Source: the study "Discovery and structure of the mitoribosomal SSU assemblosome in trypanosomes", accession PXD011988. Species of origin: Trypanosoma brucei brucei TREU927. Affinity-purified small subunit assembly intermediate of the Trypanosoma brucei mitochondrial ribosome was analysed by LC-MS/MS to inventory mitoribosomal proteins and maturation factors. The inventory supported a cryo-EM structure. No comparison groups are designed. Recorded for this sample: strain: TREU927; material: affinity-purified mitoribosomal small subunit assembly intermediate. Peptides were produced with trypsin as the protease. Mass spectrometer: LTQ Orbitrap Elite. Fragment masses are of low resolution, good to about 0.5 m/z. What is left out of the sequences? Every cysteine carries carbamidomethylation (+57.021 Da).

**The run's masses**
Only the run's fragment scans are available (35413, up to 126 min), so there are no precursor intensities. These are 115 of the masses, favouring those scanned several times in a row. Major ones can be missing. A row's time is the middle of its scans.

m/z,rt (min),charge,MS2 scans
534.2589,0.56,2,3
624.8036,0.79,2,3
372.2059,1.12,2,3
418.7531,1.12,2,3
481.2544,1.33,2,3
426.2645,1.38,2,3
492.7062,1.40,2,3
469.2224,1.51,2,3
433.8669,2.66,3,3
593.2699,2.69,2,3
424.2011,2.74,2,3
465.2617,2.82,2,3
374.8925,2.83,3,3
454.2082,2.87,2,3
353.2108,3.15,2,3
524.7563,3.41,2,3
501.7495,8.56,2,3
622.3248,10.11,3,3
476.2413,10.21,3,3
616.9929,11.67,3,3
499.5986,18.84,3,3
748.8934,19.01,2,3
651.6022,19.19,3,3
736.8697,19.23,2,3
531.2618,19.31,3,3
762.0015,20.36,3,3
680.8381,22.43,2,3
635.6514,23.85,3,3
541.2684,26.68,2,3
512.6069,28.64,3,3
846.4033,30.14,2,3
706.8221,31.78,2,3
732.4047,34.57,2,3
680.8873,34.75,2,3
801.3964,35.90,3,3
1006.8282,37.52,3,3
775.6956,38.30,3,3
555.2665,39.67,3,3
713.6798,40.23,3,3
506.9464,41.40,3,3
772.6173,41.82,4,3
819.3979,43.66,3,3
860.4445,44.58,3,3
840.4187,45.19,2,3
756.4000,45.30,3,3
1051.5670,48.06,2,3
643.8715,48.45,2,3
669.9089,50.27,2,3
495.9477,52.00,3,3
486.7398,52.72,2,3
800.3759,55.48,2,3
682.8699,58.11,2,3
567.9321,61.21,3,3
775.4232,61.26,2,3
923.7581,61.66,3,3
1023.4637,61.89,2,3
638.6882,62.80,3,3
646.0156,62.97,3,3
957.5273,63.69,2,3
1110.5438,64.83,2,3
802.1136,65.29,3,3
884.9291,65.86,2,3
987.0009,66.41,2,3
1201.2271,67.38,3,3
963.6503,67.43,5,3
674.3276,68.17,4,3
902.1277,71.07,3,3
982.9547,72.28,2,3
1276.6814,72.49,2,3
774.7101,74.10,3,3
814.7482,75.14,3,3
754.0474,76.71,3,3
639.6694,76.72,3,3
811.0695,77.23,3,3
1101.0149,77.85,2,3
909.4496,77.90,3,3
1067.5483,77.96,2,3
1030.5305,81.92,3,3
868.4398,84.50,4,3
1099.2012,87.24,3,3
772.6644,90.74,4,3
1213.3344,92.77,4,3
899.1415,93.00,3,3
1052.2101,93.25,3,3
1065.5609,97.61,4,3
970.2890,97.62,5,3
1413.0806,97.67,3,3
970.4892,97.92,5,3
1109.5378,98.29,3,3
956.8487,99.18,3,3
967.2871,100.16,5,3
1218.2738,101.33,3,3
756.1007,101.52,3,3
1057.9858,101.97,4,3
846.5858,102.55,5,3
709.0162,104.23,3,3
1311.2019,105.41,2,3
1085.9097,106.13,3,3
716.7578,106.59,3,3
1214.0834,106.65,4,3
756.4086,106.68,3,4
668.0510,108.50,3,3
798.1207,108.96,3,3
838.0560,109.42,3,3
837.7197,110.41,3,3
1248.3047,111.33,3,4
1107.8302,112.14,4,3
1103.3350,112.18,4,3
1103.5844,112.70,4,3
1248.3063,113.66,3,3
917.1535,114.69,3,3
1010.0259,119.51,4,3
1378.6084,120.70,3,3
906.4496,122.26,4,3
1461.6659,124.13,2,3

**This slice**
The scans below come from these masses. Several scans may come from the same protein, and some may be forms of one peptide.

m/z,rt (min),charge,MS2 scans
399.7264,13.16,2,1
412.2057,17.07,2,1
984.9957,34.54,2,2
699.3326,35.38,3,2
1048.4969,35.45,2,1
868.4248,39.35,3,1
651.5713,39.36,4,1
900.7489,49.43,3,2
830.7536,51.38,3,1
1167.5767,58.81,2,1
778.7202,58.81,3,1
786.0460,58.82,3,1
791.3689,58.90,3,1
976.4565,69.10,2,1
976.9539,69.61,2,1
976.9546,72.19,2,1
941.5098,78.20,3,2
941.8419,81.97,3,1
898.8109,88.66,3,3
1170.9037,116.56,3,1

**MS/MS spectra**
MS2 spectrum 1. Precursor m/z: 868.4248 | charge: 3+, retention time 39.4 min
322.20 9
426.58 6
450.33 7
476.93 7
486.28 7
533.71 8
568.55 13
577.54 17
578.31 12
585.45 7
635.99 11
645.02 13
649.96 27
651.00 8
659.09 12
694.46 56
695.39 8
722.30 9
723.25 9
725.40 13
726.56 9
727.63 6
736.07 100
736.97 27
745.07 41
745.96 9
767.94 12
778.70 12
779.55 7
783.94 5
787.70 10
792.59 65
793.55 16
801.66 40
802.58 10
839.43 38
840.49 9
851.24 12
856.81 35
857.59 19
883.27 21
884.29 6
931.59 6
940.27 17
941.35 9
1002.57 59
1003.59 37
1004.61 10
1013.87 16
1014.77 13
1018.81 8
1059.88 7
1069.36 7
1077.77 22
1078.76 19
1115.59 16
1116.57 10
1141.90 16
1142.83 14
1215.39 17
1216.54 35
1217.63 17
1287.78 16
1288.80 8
Fragment ions: 736.07 b13-H2O++, 792.59 b14-H2O++, 1002.57 y7+, 694.46 b12++, 745.07 b13++, 801.66 b14++, 839.43 y6+, 1003.59 y7+ isotope, 1216.54 y9+, 649.96 b11-H2O++, 1077.77 b18++, 883.27 b15++, 577.54 b10++, 1215.39 b20++ or y20-H2O++, 940.27 b16++, 1217.63 y9+ isotope, 1141.90 b19++, 1013.87 b17++, 1287.78 y10+, 1115.59 y8+, 725.40 y5+, 659.09 b11++, 1116.57 y8+ isotope, 722.30 b6+, 840.49 y6+ isotope, 322.20 y2+, 1288.80 y10+ isotope, 533.71 b9++, 1059.88 y17++, 476.93 b8++, 450.33 y3+, 585.45 b5+, 486.28 b4+, 426.58 b7++
Call: RVTEVHETNSYATLYNFQQFR (almost certain)
From: Spliced leader RNA PSE-promoter transcription factor, putative (Tb07.27M11.650, Q57WR3)

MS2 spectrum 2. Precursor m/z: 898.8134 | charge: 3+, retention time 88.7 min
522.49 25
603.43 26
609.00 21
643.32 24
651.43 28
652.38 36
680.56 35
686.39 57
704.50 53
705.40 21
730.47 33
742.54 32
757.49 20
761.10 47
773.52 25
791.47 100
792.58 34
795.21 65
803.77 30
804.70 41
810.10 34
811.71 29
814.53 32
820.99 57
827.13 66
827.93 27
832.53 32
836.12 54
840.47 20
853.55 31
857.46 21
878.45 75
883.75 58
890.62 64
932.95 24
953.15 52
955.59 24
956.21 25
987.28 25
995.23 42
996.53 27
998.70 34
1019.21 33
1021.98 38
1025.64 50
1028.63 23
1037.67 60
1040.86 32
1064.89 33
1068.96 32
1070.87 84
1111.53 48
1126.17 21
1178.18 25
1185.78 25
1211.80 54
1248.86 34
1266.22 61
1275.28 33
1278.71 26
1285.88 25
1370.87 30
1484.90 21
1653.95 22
Fragment ions: 791.47 y7+, 890.62 y8+, 1037.67 y9+, 1211.80 y11+, 704.50 y6+, 1025.64 b9+, 1248.86 y22++, 792.58 y7+ isotope, 742.54 b13++, 1370.87 b12+, 651.43 b6+, 603.43 y5+, 522.49 b5+, 1185.78 b10+, 773.52 y7-H2O+, 987.28 b18-H2O++, 705.40 y6+ isotope
Call: VVPLIENLFCGQISSFVSTNQTLK (almost certain)
From: Spliced leader RNA PSE-promoter transcription factor, putative (Tb07.27M11.650, Q57WR3)

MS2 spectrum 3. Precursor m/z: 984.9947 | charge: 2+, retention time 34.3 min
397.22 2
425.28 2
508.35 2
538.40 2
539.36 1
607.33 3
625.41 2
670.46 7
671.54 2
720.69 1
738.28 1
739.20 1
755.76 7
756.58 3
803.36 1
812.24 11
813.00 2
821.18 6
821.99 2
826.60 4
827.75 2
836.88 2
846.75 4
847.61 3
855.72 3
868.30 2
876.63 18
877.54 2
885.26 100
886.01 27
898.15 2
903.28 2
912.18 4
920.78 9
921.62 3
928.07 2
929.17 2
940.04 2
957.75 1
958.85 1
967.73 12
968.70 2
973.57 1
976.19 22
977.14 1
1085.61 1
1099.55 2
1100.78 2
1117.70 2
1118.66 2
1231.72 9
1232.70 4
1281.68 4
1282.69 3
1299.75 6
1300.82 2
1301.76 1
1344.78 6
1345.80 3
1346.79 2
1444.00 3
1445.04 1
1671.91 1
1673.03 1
Fragment ions: 885.26 y15++, 976.19 parent-H2O++, 1231.72 y10+, 920.78 y16++, 670.46 y6+, 1344.78 y11+, 1299.75 b11+, 1232.70 y10+ isotope, 1281.68 b11-H2O+, 826.60 y7+, 1345.80 y11+ isotope, 607.33 b6-H2O+, 1444.00 y12+, 855.72 b15++, 625.41 b6+, 671.54 y6+ isotope, 508.35 b5-H2O+, 1300.82 b11+ isotope, 827.75 y7+ isotope, 1445.04 y12+ isotope
Call: EAPPMVINCMRPQNALK (almost certain)
From: Spliced leader RNA PSE-promoter transcription factor, putative (Tb07.27M11.650, Q57WR3)

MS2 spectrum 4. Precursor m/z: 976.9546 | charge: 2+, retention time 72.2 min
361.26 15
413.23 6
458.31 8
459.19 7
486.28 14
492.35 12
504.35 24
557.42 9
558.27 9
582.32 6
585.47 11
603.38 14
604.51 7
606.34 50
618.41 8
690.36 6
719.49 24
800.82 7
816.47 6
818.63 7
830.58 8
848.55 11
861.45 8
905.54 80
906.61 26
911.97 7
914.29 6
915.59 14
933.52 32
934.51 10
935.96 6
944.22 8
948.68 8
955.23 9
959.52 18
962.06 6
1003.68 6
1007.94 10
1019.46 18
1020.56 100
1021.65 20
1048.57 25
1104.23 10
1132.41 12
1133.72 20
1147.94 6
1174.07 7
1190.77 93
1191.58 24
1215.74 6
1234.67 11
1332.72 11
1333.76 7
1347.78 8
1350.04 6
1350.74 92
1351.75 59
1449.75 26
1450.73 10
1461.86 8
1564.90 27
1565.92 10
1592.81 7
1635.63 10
Fragment ions: 1020.56 y8+, 1190.77 y10+, 1350.74 y11+, 905.54 y7+, 1351.75 y11+ isotope, 606.34 y4+, 933.52 b9+, 1564.90 y13+, 906.61 y7+ isotope, 1449.75 y12+, 1048.57 b10+, 719.49 y5+, 504.35 b5+, 1191.58 y10+ isotope, 1133.72 y9+, 1021.65 y8+ isotope, 361.26 y2+, 486.28 b5-H2O+, 603.38 b6+, 915.59 b9-H2O+, 492.35 y3+, 848.55 y6+, 1332.72 y11-H2O+, 1234.67 b12+, 585.47 b6-H2O+, 934.51 b9+ isotope, 1565.92 y13+ isotope, 1450.73 y12+ isotope, 1347.78 b13+, 830.58 y6-H2O+, 1461.86 b14+, 604.51 b6+ isotope, 818.63 y14++, 1592.81 b15+, 1003.68 y8-NH3+
Call: LGFADVCGIN(+0.98)GEINMWR (almost certain)
From: Spliced leader RNA PSE-promoter transcription factor, putative (Tb07.27M11.650, Q57WR3)

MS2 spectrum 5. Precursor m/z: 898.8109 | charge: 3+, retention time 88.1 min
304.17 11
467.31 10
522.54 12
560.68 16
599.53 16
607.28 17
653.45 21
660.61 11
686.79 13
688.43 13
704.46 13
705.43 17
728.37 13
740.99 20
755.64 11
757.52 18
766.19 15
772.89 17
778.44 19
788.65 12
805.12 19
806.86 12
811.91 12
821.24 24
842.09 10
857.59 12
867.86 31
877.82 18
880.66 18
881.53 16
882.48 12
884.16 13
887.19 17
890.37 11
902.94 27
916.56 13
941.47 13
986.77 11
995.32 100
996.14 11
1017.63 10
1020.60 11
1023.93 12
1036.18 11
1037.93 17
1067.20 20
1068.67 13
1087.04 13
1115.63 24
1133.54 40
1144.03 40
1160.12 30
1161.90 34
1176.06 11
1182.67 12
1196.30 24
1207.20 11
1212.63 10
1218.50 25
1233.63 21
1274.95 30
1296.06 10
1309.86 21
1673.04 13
The same precursor as scan 2. The peaks in common include that scan's b5+, y6+ and y8+.
Fragment ions: 1144.03 y20++, 1274.95 b23++, 902.94 b16++, 1218.50 b22++, 704.46 y6+, 1087.04 y19++, 522.54 b5+, 755.64 y14++, 890.37 y8+, 1020.60 y9-NH3+
Call: VVPLIENLFCGQISSFVSTNQTLK (highly likely)
From: Spliced leader RNA PSE-promoter transcription factor, putative (Tb07.27M11.650, Q57WR3)

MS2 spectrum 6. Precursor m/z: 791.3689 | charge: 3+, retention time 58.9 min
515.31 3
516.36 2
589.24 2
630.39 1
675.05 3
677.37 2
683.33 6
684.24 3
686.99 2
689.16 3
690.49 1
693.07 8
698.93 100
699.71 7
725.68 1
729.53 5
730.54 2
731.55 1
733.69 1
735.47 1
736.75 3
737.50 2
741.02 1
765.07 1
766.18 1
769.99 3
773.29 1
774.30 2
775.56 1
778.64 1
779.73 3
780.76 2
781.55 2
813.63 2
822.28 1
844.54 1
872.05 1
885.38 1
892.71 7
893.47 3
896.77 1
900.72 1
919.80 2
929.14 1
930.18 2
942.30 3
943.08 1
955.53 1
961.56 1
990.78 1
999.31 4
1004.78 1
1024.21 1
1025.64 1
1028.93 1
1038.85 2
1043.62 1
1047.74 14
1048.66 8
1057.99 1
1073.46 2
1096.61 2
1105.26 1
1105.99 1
Fragment ions: 698.93 b13-H2O++, 1047.74 y19++, 892.71 y16++, 729.53 y6+, 515.31 y4+, 589.24 b5+, 730.54 y6+ isotope
Call: YDPNVSETLSSSPIDVDQVIR, carrying a calcium ion in place of two protons (+37.947 Da) at an undetermined site (about even)
From: Spliced leader RNA PSE-promoter transcription factor, putative (Tb07.27M11.650, Q57WR3), if the peptide is right

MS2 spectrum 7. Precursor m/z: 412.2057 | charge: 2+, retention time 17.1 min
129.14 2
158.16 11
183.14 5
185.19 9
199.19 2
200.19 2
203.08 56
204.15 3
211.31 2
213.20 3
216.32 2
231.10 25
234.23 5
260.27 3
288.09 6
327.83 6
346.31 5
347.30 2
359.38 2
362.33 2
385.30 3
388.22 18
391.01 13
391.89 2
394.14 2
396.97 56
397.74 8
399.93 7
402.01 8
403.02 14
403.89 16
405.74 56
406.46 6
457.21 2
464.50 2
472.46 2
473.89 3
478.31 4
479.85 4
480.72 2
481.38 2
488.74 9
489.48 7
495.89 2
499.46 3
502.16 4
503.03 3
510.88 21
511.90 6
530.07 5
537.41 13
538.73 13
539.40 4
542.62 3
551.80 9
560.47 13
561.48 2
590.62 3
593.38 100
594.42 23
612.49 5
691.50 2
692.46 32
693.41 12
Fragment ions: 593.38 y5+, 203.08 a2+, 692.46 y6+, 231.10 b2+, 594.42 y5+ isotope, 403.02 parent-H2O++, 693.41 y6+ isotope, 346.31 b3+, 234.23 y2+, 478.31 y4+, 213.20 b2-H2O+
Call: MVDMLSK (almost certain)
From: Spliced leader RNA PSE-promoter transcription factor, putative (Tb07.27M11.650, Q57WR3)

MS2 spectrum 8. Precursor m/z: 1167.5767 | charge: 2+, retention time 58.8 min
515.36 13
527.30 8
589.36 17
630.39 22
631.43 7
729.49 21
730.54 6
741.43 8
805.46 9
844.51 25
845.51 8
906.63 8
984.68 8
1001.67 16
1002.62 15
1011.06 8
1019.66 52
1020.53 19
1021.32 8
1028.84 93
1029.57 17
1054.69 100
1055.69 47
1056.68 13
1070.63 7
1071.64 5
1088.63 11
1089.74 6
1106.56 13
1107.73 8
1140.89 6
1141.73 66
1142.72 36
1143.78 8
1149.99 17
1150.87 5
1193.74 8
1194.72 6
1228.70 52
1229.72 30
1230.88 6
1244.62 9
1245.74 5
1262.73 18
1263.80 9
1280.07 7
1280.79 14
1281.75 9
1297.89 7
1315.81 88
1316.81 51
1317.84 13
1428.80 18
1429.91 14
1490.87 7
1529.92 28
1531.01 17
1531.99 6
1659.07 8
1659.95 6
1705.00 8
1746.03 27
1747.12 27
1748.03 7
Fragment ions: 1054.69 y9+, 1028.84 y19++, 1315.81 y12+, 1141.73 y10+, 1228.70 y11+, 1019.66 b9+, 1316.81 y12+ isotope, 1055.69 y9+ isotope, 1142.72 y10+ isotope, 1229.72 y11+ isotope, 1529.92 y14+, 1746.03 y16+, 1747.12 y16+ isotope, 844.51 y7+, 630.39 y5+, 729.49 y6+, 1020.53 b9+ isotope, 1262.73 b12-H2O+, 1428.80 y13+, 589.36 b5+, 1531.01 y14+ isotope, 1001.67 b9-H2O+, 1280.79 b12+, 1429.91 y13+ isotope, 515.36 y4+, 1106.56 b10+, 1088.63 b10-H2O+, 1281.75 b12+ isotope, 1263.80 b12-H2O+ isotope, 805.46 b7+, 1705.00 b16+, 1659.07 y15+, 1193.74 b11+, 845.51 y7+ isotope, 1107.73 b10+ isotope, 906.63 b8+, 631.43 y5+ isotope, 1490.87 b14+, 1297.89 y12-H2O+, 1659.95 y15+ isotope, 730.54 y6+ isotope, 1089.74 b10-H2O+ isotope, 1194.72 b11+ isotope
Call: YDPNVSETLSSSPIDVDQVIR (almost certain)
From: Spliced leader RNA PSE-promoter transcription factor, putative (Tb07.27M11.650, Q57WR3)

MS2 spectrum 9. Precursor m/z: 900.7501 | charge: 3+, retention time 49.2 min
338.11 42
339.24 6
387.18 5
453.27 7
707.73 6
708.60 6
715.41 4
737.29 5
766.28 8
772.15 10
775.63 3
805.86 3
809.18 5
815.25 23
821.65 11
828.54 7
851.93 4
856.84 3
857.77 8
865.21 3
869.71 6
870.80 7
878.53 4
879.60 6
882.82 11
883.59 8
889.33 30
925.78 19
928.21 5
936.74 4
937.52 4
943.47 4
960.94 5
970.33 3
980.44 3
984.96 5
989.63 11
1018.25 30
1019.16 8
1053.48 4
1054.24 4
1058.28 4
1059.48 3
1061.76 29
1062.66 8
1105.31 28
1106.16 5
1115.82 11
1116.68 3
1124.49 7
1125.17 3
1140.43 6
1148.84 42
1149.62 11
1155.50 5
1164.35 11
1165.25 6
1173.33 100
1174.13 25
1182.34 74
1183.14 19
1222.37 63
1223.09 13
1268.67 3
Fragment ions: 1173.33 b22-H2O++, 1182.34 b22++, 1222.37 y22++, 1148.84 y21++, 338.11 y2+, 1018.25 y18++, 1061.76 y19++, 1105.31 y20++, 815.25 y22+++, 925.78 y15++, 821.65 y13++, 989.63 y17++, 772.15 y12++, 453.27 y3+, 828.54 y6+, 1124.49 b21++, 879.60 b17++, 387.18 b3-H2O+, 960.94 y16++, 943.47 y7+, 715.41 y5+, 970.33 b10-H2O+, 856.84 y14++
Call: EQFSSSGGAHAVQSLRDDIFDDYR (almost certain)
From: Spliced leader RNA PSE-promoter transcription factor, putative (Tb07.27M11.650, Q57WR3)

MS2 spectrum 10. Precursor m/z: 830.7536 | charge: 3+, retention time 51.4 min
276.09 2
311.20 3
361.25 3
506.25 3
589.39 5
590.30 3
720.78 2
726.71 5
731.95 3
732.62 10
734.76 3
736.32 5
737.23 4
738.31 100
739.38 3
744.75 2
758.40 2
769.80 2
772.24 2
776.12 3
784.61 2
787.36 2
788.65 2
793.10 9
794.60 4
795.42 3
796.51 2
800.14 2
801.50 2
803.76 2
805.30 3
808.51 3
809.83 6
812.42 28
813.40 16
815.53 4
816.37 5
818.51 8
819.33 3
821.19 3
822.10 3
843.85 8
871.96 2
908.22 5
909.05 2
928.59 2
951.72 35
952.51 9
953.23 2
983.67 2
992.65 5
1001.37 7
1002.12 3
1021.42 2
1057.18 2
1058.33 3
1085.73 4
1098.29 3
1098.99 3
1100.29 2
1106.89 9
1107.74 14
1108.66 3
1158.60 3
Compared with scan 8, this peptide measures about 156.10 Da heavier. The peaks in common include scan 8's b5+ and b7+. Moved by the same mass, divided by the ion's charge: scan 8's y19++ to 1106.89 (y20++ here).
Fragment ions: 738.31 y20+++, 951.72 y17++, 793.10 y14++, 1106.89 y20++, 589.39 b5+, 908.22 y16++, 1158.60 b21++, 805.30 b7+, 787.36 b7-H2O+
Call: YDPNVSETLSSSPIDVDQVIRR (highly likely)
From: Spliced leader RNA PSE-promoter transcription factor, putative (Tb07.27M11.650, Q57WR3)

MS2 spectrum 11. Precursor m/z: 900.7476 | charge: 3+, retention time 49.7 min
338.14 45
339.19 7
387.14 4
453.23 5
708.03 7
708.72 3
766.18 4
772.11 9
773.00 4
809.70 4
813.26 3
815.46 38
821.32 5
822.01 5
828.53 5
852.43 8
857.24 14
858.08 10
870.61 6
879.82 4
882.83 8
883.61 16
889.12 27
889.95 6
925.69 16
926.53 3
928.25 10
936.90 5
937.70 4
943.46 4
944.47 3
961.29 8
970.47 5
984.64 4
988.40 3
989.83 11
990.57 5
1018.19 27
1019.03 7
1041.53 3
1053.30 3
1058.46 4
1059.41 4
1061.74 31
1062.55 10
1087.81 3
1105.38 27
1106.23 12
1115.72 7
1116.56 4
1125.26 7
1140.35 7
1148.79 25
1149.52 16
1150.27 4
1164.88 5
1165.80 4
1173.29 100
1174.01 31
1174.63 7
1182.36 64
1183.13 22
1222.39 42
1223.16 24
The same precursor as scan 9. Recurring here: scan 9's y15++, y17++, y18++, y19++, y20++, y21++, y22++ and y22+++.
Fragment ions: 1173.29 b22-H2O++, 1182.36 b22++, 338.14 y2+, 1222.39 y22++, 815.46 y22+++, 1061.74 y19++, 1018.19 y18++, 1105.38 y20++, 1148.79 y21++, 925.69 y15++, 857.24 y14++, 989.83 y17++, 772.11 y12++, 970.47 b10-H2O+, 828.53 y6+, 936.90 b18++, 453.23 y3+, 387.14 b3-H2O+, 1058.46 y8+, 1059.41 b11+, 943.46 y7+, 988.40 b10+, 944.47 y7+ isotope
Call: EQFSSSGGAHAVQSLRDDIFDDYR (almost certain)
From: Spliced leader RNA PSE-promoter transcription factor, putative (Tb07.27M11.650, Q57WR3)

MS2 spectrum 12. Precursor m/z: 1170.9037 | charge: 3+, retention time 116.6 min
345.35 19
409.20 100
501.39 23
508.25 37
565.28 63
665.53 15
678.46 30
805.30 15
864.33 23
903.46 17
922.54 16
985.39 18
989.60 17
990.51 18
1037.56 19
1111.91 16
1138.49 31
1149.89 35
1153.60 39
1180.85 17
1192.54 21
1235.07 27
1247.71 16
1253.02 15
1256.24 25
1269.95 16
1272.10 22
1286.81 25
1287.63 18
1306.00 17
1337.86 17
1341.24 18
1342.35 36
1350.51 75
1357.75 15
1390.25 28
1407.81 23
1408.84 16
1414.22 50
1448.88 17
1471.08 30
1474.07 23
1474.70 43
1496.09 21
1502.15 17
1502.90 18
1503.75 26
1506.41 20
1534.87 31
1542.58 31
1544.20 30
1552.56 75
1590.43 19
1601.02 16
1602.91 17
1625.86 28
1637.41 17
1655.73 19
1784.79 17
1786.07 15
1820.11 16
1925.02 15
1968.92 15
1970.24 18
Fragment ions: 409.20 y3+, 1350.51 y24++, 565.28 y5+, 508.25 y4+, 1138.49 y10+, 1542.58 y13+, 678.46 y6+, 1256.24 y22++, 864.33 y15++, 1474.07 b26++, 1655.73 y14+, 1037.56 y9+, 985.39 b18++, 1341.24 y24-H2O++, 1502.15 b27++, 1784.79 b16+, 922.54 y8+, 1357.75 b12+, 1968.92 b18+
Call: IQQLESLSTDIENELAALEQFTDDELGVM(+15.99)SR (highly likely)
From: Spliced leader RNA PSE-promoter transcription factor, putative (Tb07.27M11.650, Q57WR3)

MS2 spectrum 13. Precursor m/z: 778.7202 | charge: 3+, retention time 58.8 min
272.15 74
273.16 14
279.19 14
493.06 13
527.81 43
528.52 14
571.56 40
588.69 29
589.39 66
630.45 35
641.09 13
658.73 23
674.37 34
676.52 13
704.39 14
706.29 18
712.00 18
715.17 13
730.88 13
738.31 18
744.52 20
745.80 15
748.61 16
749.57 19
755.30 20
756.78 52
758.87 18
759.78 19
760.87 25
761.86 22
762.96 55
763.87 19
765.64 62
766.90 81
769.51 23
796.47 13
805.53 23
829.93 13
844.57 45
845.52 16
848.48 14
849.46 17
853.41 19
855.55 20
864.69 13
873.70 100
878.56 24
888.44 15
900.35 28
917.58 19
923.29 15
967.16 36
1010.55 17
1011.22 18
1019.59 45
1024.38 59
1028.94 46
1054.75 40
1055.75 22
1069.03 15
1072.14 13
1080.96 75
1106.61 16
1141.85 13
Same neutral mass as scan 8, in a different charge state and at about the same time. The peaks in common include that scan's b7+, b9+, b10+, y5+, y7+, y9+, y10+ and y19++.
Fragment ions: 873.70 y16++, 1080.96 b20++, 589.39 b5+, 765.64 y14++, 1024.38 b19++, 1028.94 y19++, 1019.59 b9+, 844.57 y7+, 571.56 y10++, 1054.75 y9+, 630.45 y5+, 658.73 y12++, 805.53 b7+, 1055.75 y9+ isotope, 1106.61 b10+, 845.52 y7+ isotope, 888.44 b8-H2O+, 923.29 y17++, 279.19 b2+, 829.93 y15++, 1141.85 y10+, 864.69 y16-H2O++, 676.52 b6+, 715.17 y13++, 641.09 b12++
Call: YDPNVSETLSSSPIDVDQVIR (almost certain)
From: Spliced leader RNA PSE-promoter transcription factor, putative (Tb07.27M11.650, Q57WR3)

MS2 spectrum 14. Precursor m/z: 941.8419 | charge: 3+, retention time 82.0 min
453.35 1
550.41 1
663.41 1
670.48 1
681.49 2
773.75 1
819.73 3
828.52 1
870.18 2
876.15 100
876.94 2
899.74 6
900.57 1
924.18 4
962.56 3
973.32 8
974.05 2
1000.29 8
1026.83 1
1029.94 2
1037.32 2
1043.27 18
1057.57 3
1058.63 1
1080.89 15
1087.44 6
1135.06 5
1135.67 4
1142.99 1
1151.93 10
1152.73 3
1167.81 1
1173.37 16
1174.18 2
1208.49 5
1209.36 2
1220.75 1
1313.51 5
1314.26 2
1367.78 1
Fragment ions: 876.15 y23+++, 1151.93 y20++, 973.32 y17++, 1087.44 y19++, 1313.51 y23++, 1208.49 y21++
Call: VVPLIENLFCGQISSFVSTN(+0.98)QTLKK (less likely); VVPLIEN(+0.98)LFCGQISSFVSTNQTLKK (less likely); VVPLIENLFCGQ(+0.98)ISSFVSTNQTLKK (less likely); VVPLIENLFCGQISSFVSTNQ(+0.98)TLKK (less likely)
From: Spliced leader RNA PSE-promoter transcription factor, putative (Tb07.27M11.650, Q57WR3), if the peptide is right

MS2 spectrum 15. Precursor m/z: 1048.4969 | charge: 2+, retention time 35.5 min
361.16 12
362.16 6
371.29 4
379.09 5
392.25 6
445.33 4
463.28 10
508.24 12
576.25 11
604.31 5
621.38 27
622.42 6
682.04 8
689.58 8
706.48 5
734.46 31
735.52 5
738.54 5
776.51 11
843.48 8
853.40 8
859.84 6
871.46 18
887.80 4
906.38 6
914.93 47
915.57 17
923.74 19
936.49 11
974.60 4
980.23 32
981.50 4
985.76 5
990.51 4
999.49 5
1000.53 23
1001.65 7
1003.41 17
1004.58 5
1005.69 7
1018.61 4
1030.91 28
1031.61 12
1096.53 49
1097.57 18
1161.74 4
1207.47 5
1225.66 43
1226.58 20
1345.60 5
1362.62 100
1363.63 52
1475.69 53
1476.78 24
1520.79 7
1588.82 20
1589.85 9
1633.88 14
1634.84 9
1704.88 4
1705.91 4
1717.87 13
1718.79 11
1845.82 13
Fragment ions: 1362.62 y11+, 1475.69 y12+, 1363.63 y11+ isotope, 1096.53 y9+, 1225.66 y10+, 980.23 y16++, 734.46 b6+, 621.38 b5+, 1476.78 y12+ isotope, 1000.53 b8+, 1226.58 y10+ isotope, 1588.82 y13+, 923.74 y15++, 1097.57 y9+ isotope, 871.46 b7+, 1633.88 b13+, 1717.87 y14+, 1845.82 y15+, 361.16 b3-H2O+, 508.24 b4+, 936.49 y8+, 776.51 y7+, 576.25 y5+, 1718.79 y14+ isotope, 463.28 y4+, 1589.85 y13+ isotope, 1634.84 b13+ isotope, 682.04 y11++, 689.58 y6+, 843.48 a7+, 1001.65 b8+ isotope, 1520.79 b12+, 392.25 y3+, 622.42 b5+ isotope, 604.31 b5-NH3+, 735.52 b6+ isotope, 1207.47 y10-H2O+, 738.54 y12++, 1345.60 y11-NH3+, 706.48 a6+, 1705.91 b14+ isotope, 1704.88 b14+, 445.33 y4-H2O+
Call: HLQEIIHECCSLLACGR (almost certain)
From: Spliced leader RNA PSE-promoter transcription factor, putative (Tb07.27M11.650, Q57WR3)

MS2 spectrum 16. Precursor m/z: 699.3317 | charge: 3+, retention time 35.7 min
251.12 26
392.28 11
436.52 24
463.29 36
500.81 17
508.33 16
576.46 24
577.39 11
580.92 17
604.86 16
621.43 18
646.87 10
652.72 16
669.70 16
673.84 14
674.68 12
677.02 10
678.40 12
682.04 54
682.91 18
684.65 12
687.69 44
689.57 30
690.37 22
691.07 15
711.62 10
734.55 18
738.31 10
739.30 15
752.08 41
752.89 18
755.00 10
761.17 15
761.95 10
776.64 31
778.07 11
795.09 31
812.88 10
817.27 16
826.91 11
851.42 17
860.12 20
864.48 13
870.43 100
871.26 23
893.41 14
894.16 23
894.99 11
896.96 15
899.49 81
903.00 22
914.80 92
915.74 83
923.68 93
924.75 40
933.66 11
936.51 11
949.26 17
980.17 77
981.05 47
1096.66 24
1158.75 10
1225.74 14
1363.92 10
The same neutral mass as scan 15, in a different charge state and at about the same time. Shared peaks include that scan's y6+, y7+, y8+, y9+, y10+, y11++, y15++ and y16++.
Fragment ions: 923.68 y15++, 980.17 y16++, 682.04 y11++, 752.08 b12-H2O++, 463.29 y4+, 776.64 y7+, 795.09 y13++, 689.57 y6+, 251.12 b2+, 576.46 y5+, 436.52 b7++, 1096.66 y9+, 621.43 b5+, 734.55 b6+, 580.92 b9++, 500.81 b8++, 508.33 b4+, 761.17 b12++, 1225.74 y10+, 392.28 y3+, 936.51 y8+, 577.39 y5+ isotope
Call: HLQEIIHECCSLLACGR (almost certain)
From: Spliced leader RNA PSE-promoter transcription factor, putative (Tb07.27M11.650, Q57WR3)

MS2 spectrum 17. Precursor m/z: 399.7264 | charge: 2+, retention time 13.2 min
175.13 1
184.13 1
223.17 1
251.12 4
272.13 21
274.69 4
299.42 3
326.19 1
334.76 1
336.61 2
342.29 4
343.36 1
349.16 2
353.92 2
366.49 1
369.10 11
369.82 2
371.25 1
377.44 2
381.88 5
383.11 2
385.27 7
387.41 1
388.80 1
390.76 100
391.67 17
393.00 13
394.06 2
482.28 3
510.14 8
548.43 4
Fragment ions: 390.76 parent-H2O++, 272.13 y2+, 510.14 b5-NH3+, 385.27 y3+
Call: QGDLLPR (more likely than not); QGDLIPR (less likely)
From: Spliced leader RNA PSE-promoter transcription factor, putative (Tb07.27M11.650, Q57WR3)

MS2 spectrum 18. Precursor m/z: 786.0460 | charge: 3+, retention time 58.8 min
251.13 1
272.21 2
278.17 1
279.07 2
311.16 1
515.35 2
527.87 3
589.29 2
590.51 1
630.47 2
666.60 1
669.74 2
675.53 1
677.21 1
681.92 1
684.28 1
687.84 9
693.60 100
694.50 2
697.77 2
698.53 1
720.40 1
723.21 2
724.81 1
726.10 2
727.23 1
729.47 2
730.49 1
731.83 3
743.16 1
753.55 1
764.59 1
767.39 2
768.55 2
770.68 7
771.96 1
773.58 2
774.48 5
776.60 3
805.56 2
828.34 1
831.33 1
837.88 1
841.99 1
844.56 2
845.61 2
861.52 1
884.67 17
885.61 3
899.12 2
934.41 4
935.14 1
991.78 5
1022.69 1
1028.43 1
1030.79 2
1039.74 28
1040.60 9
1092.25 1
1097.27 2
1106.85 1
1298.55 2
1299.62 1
Fragment ions: -
Call: no confident match

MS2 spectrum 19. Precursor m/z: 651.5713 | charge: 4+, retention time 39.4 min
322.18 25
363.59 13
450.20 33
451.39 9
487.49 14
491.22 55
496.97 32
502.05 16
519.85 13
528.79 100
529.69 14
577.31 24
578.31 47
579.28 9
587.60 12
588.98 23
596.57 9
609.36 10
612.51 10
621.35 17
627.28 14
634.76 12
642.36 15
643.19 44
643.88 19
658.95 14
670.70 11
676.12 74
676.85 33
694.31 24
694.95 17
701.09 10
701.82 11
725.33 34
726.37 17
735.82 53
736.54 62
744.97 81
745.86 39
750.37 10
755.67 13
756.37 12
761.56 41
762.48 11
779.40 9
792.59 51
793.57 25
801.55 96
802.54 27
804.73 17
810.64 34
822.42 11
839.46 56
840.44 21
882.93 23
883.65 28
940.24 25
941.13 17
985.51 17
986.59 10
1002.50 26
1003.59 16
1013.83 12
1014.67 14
Same neutral mass as scan 1, in a different charge state and at about the same time. The peaks in common include that scan's b14++, b15++, b16++, y2+, y3+, y5+, y6+ and y7+.
Fragment ions: 801.55 b14++, 744.97 b13++, 676.12 b17+++, 839.46 y6+, 792.59 b14-H2O++, 578.31 y4+, 761.56 b19+++, 725.33 y5+, 450.20 y3+, 496.97 b13+++, 1002.50 y7+, 322.18 y2+, 940.24 b16++, 577.31 b10++, 694.31 b12++, 882.93 b15++, 840.44 y6+ isotope, 726.37 y5+ isotope, 1003.59 y7+ isotope, 658.95 b11++, 822.42 y6-NH3+, 579.28 y4+ isotope, 451.39 y3+ isotope
Call: RVTEVHETNSYATLYNFQQFR (almost certain)
From: Spliced leader RNA PSE-promoter transcription factor, putative (Tb07.27M11.650, Q57WR3)

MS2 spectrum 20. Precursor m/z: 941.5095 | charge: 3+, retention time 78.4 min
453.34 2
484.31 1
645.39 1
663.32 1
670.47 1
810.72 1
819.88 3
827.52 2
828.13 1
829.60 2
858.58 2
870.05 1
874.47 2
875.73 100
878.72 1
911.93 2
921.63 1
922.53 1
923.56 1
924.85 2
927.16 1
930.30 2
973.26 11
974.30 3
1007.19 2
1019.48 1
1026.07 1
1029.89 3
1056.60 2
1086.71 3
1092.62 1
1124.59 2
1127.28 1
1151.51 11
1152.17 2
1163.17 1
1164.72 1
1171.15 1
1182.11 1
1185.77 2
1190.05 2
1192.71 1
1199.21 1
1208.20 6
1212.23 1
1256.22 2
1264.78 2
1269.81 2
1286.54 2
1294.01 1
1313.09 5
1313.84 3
Fragment ions: 875.73 y23+++, 1151.51 y20++, 973.26 y17++, 1313.09 y23++, 1029.89 y18++, 1086.71 y19++, 819.88 y15++
Call: VVPLIENLFCGQISSFVSTNQTLKK (highly likely)
From: Spliced leader RNA PSE-promoter transcription factor, putative (Tb07.27M11.650, Q57WR3)

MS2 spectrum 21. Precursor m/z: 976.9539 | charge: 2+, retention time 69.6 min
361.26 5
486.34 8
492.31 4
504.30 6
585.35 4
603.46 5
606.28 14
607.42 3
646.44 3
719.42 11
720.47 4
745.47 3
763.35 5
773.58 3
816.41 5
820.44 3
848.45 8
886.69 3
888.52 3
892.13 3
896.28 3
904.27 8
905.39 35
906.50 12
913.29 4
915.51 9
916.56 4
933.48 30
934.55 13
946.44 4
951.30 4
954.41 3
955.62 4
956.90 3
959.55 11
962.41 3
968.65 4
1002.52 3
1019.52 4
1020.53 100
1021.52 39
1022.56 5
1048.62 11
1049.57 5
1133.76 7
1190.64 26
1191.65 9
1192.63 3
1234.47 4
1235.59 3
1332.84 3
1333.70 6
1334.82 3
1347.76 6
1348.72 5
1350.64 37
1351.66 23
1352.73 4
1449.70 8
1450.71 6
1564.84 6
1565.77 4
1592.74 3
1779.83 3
Same precursor as scan 4, but 3 min earlier. The peaks in common include scan 4's y4+, y5+, y6+, y7+, y8+, y10+, y11+ and y12+.
Fragment ions: 1020.53 y8+, 1021.52 y8+ isotope, 1350.64 y11+, 905.39 y7+, 933.48 b9+, 1190.64 y10+, 1351.66 y11+ isotope, 606.28 y4+, 934.55 b9+ isotope, 906.50 y7+ isotope, 1048.62 b10+, 719.42 y5+, 1191.65 y10+ isotope, 915.51 b9-H2O+, 486.34 b5-H2O+, 1449.70 y12+, 848.45 y6+, 1347.76 b13+, 504.30 b5+, 1333.70 y11-NH3+, 1450.71 y12+ isotope, 763.35 b7+, 603.46 b6+, 1049.57 b10+ isotope, 1348.72 b13+ isotope, 492.31 y3+, 916.56 b9-H2O+ isotope, 720.47 y5+ isotope, 1234.47 b12+, 585.35 b6-H2O+, 820.44 b8+, 607.42 y4+ isotope, 745.47 b7-H2O+, 1002.52 y8-H2O+, 892.13 y15++, 1235.59 b12+ isotope, 1334.82 y11-NH3+ isotope, 1592.74 b15+, 888.52 y7-NH3+
Call: LGFADVCGIN(+0.98)GEINMWR (almost certain)
From: Spliced leader RNA PSE-promoter transcription factor, putative (Tb07.27M11.650, Q57WR3)

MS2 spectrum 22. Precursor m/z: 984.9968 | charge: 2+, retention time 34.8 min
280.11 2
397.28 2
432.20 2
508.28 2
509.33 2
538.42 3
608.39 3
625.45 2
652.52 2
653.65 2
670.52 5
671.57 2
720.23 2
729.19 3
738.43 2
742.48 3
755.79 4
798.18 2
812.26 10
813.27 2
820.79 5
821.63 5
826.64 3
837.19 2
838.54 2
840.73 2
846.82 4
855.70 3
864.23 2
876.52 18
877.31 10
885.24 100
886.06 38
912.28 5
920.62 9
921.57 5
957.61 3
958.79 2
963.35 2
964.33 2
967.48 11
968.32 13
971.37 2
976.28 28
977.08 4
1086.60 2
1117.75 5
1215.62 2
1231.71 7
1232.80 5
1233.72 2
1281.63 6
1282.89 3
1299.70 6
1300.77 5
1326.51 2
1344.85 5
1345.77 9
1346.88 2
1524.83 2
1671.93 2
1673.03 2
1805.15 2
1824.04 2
Same precursor as scan 3. The peaks in common include that scan's b6+, b11+, y6+, y7+, y10+, y11+, y15++ and y16++.
Fragment ions: 885.24 y15++, 976.28 parent-H2O++, 920.62 y16++, 1231.71 y10+, 1281.63 b11-H2O+, 1299.70 b11+, 1300.77 b11+ isotope, 670.52 y6+, 1344.85 y11+, 1232.80 y10+ isotope, 1117.75 y9+, 826.64 y7+, 957.61 y8+, 652.52 y6-H2O+, 738.43 b7+, 1673.03 y14+ isotope, 1524.83 b13+, 1671.93 y14+, 671.57 y6+ isotope, 508.28 b5-H2O+, 625.45 b6+
Call: EAPPMVINCMRPQNALK (almost certain)
From: Spliced leader RNA PSE-promoter transcription factor, putative (Tb07.27M11.650, Q57WR3)

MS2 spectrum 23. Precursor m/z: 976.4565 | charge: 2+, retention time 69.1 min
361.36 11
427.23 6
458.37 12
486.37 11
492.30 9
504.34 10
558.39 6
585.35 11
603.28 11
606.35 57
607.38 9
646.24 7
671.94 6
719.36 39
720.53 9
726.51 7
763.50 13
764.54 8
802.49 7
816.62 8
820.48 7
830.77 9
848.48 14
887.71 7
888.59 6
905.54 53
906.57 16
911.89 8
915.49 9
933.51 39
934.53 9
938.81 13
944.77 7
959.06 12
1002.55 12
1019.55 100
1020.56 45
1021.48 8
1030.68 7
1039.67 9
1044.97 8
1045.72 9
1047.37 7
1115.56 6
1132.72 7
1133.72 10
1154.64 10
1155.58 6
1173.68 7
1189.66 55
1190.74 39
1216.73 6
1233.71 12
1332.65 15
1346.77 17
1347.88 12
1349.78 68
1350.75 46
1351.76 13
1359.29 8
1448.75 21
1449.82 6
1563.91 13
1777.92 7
Compared with scan 21, this peptide measures about 0.99 Da lighter. Recurring here: that scan's b7+, b8+, b9+, y3+, y4+, y5+, y6+ and y7+.
Fragment ions: 1019.55 y8+, 1349.78 y11+, 606.35 y4+, 1189.66 y10+, 905.54 y7+, 1350.75 y11+ isotope, 1020.56 y8+ isotope, 933.51 b9+, 719.36 y5+, 1190.74 y10+ isotope, 1448.75 y12+, 1346.77 b13+, 906.57 y7+ isotope, 1332.65 y11-NH3+, 848.48 y6+, 763.50 b7+, 1563.91 y13+, 1347.88 b13+ isotope, 1233.71 b12+, 1002.55 y8-NH3+, 361.36 y2+ or a4+, 603.28 b6+, 486.37 b5-H2O+, 585.35 b6-H2O+, 504.34 b5+, 934.53 b9+ isotope, 915.49 b9-H2O+, 720.53 y5+ isotope, 492.30 y3+, 607.38 y4+ isotope, 764.54 b7+ isotope, 820.48 b8+, 1777.92 b16+, 1132.72 y9+, 802.49 b8-H2O+, 1030.68 b10-NH3+, 1115.56 y9-NH3+, 1216.73 b12-NH3+, 1449.82 y12+ isotope
Call: LGFADVCGINGEINMWR (almost certain)
From: Spliced leader RNA PSE-promoter transcription factor, putative (Tb07.27M11.650, Q57WR3)

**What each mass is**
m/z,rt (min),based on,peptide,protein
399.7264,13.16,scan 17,QGDLLPR (I or L uncertain),Tb07.27M11.650
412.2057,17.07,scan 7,MVDMLSK,Tb07.27M11.650
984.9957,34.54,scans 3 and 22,EAPPMVINCMRPQNALK,Tb07.27M11.650
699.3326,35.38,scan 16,HLQEIIHECCSLLACGR,Tb07.27M11.650
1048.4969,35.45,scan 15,HLQEIIHECCSLLACGR,Tb07.27M11.650
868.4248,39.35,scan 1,RVTEVHETNSYATLYNFQQFR,Tb07.27M11.650
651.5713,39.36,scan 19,RVTEVHETNSYATLYNFQQFR,Tb07.27M11.650
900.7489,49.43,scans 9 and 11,EQFSSSGGAHAVQSLRDDIFDDYR,Tb07.27M11.650
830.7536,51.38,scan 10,YDPNVSETLSSSPIDVDQVIRR,Tb07.27M11.650
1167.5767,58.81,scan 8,YDPNVSETLSSSPIDVDQVIR,Tb07.27M11.650
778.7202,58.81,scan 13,YDPNVSETLSSSPIDVDQVIR,Tb07.27M11.650
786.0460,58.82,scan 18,unlabelled,-
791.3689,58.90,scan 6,"YDPNVSETLSSSPIDVDQVIR plus a calcium ion in place of two protons (+37.947 Da), site not determined (only a guess)","Tb07.27M11.650, if the peptide is right"
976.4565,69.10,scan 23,LGFADVCGINGEINMWR,Tb07.27M11.650
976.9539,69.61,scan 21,LGFADVCGIN(+0.98)GEINMWR,Tb07.27M11.650
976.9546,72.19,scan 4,LGFADVCGIN(+0.98)GEINMWR,Tb07.27M11.650
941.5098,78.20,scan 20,VVPLIENLFCGQISSFVSTNQTLKK,Tb07.27M11.650
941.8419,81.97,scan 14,VVPLIENLFCGQISSFVSTN(+0.98)QTLKK (only a guess),"Tb07.27M11.650, if the peptide is right"
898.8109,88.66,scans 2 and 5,VVPLIENLFCGQISSFVSTNQTLK,Tb07.27M11.650
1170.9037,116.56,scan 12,IQQLESLSTDIENELAALEQFTDDELGVM(+15.99)SR,Tb07.27M11.650

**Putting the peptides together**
- Scans 1, 2, 3, 4, 5, 7, 8, 9, 10, 11, 12, 13, 15, 16, 17, 19, 20, 21, 22 and 23: 12 peptides of Spliced leader RNA PSE-promoter transcription factor, putative (Tb07.27M11.650, Q57WR3). These scans cover residues 212-228, 233-249, 302-308, 335-359, 363-369, 383-413, 427-450, 457-473 and 481-522 of its 605 residues. Scans 6 and 14 may belong here too.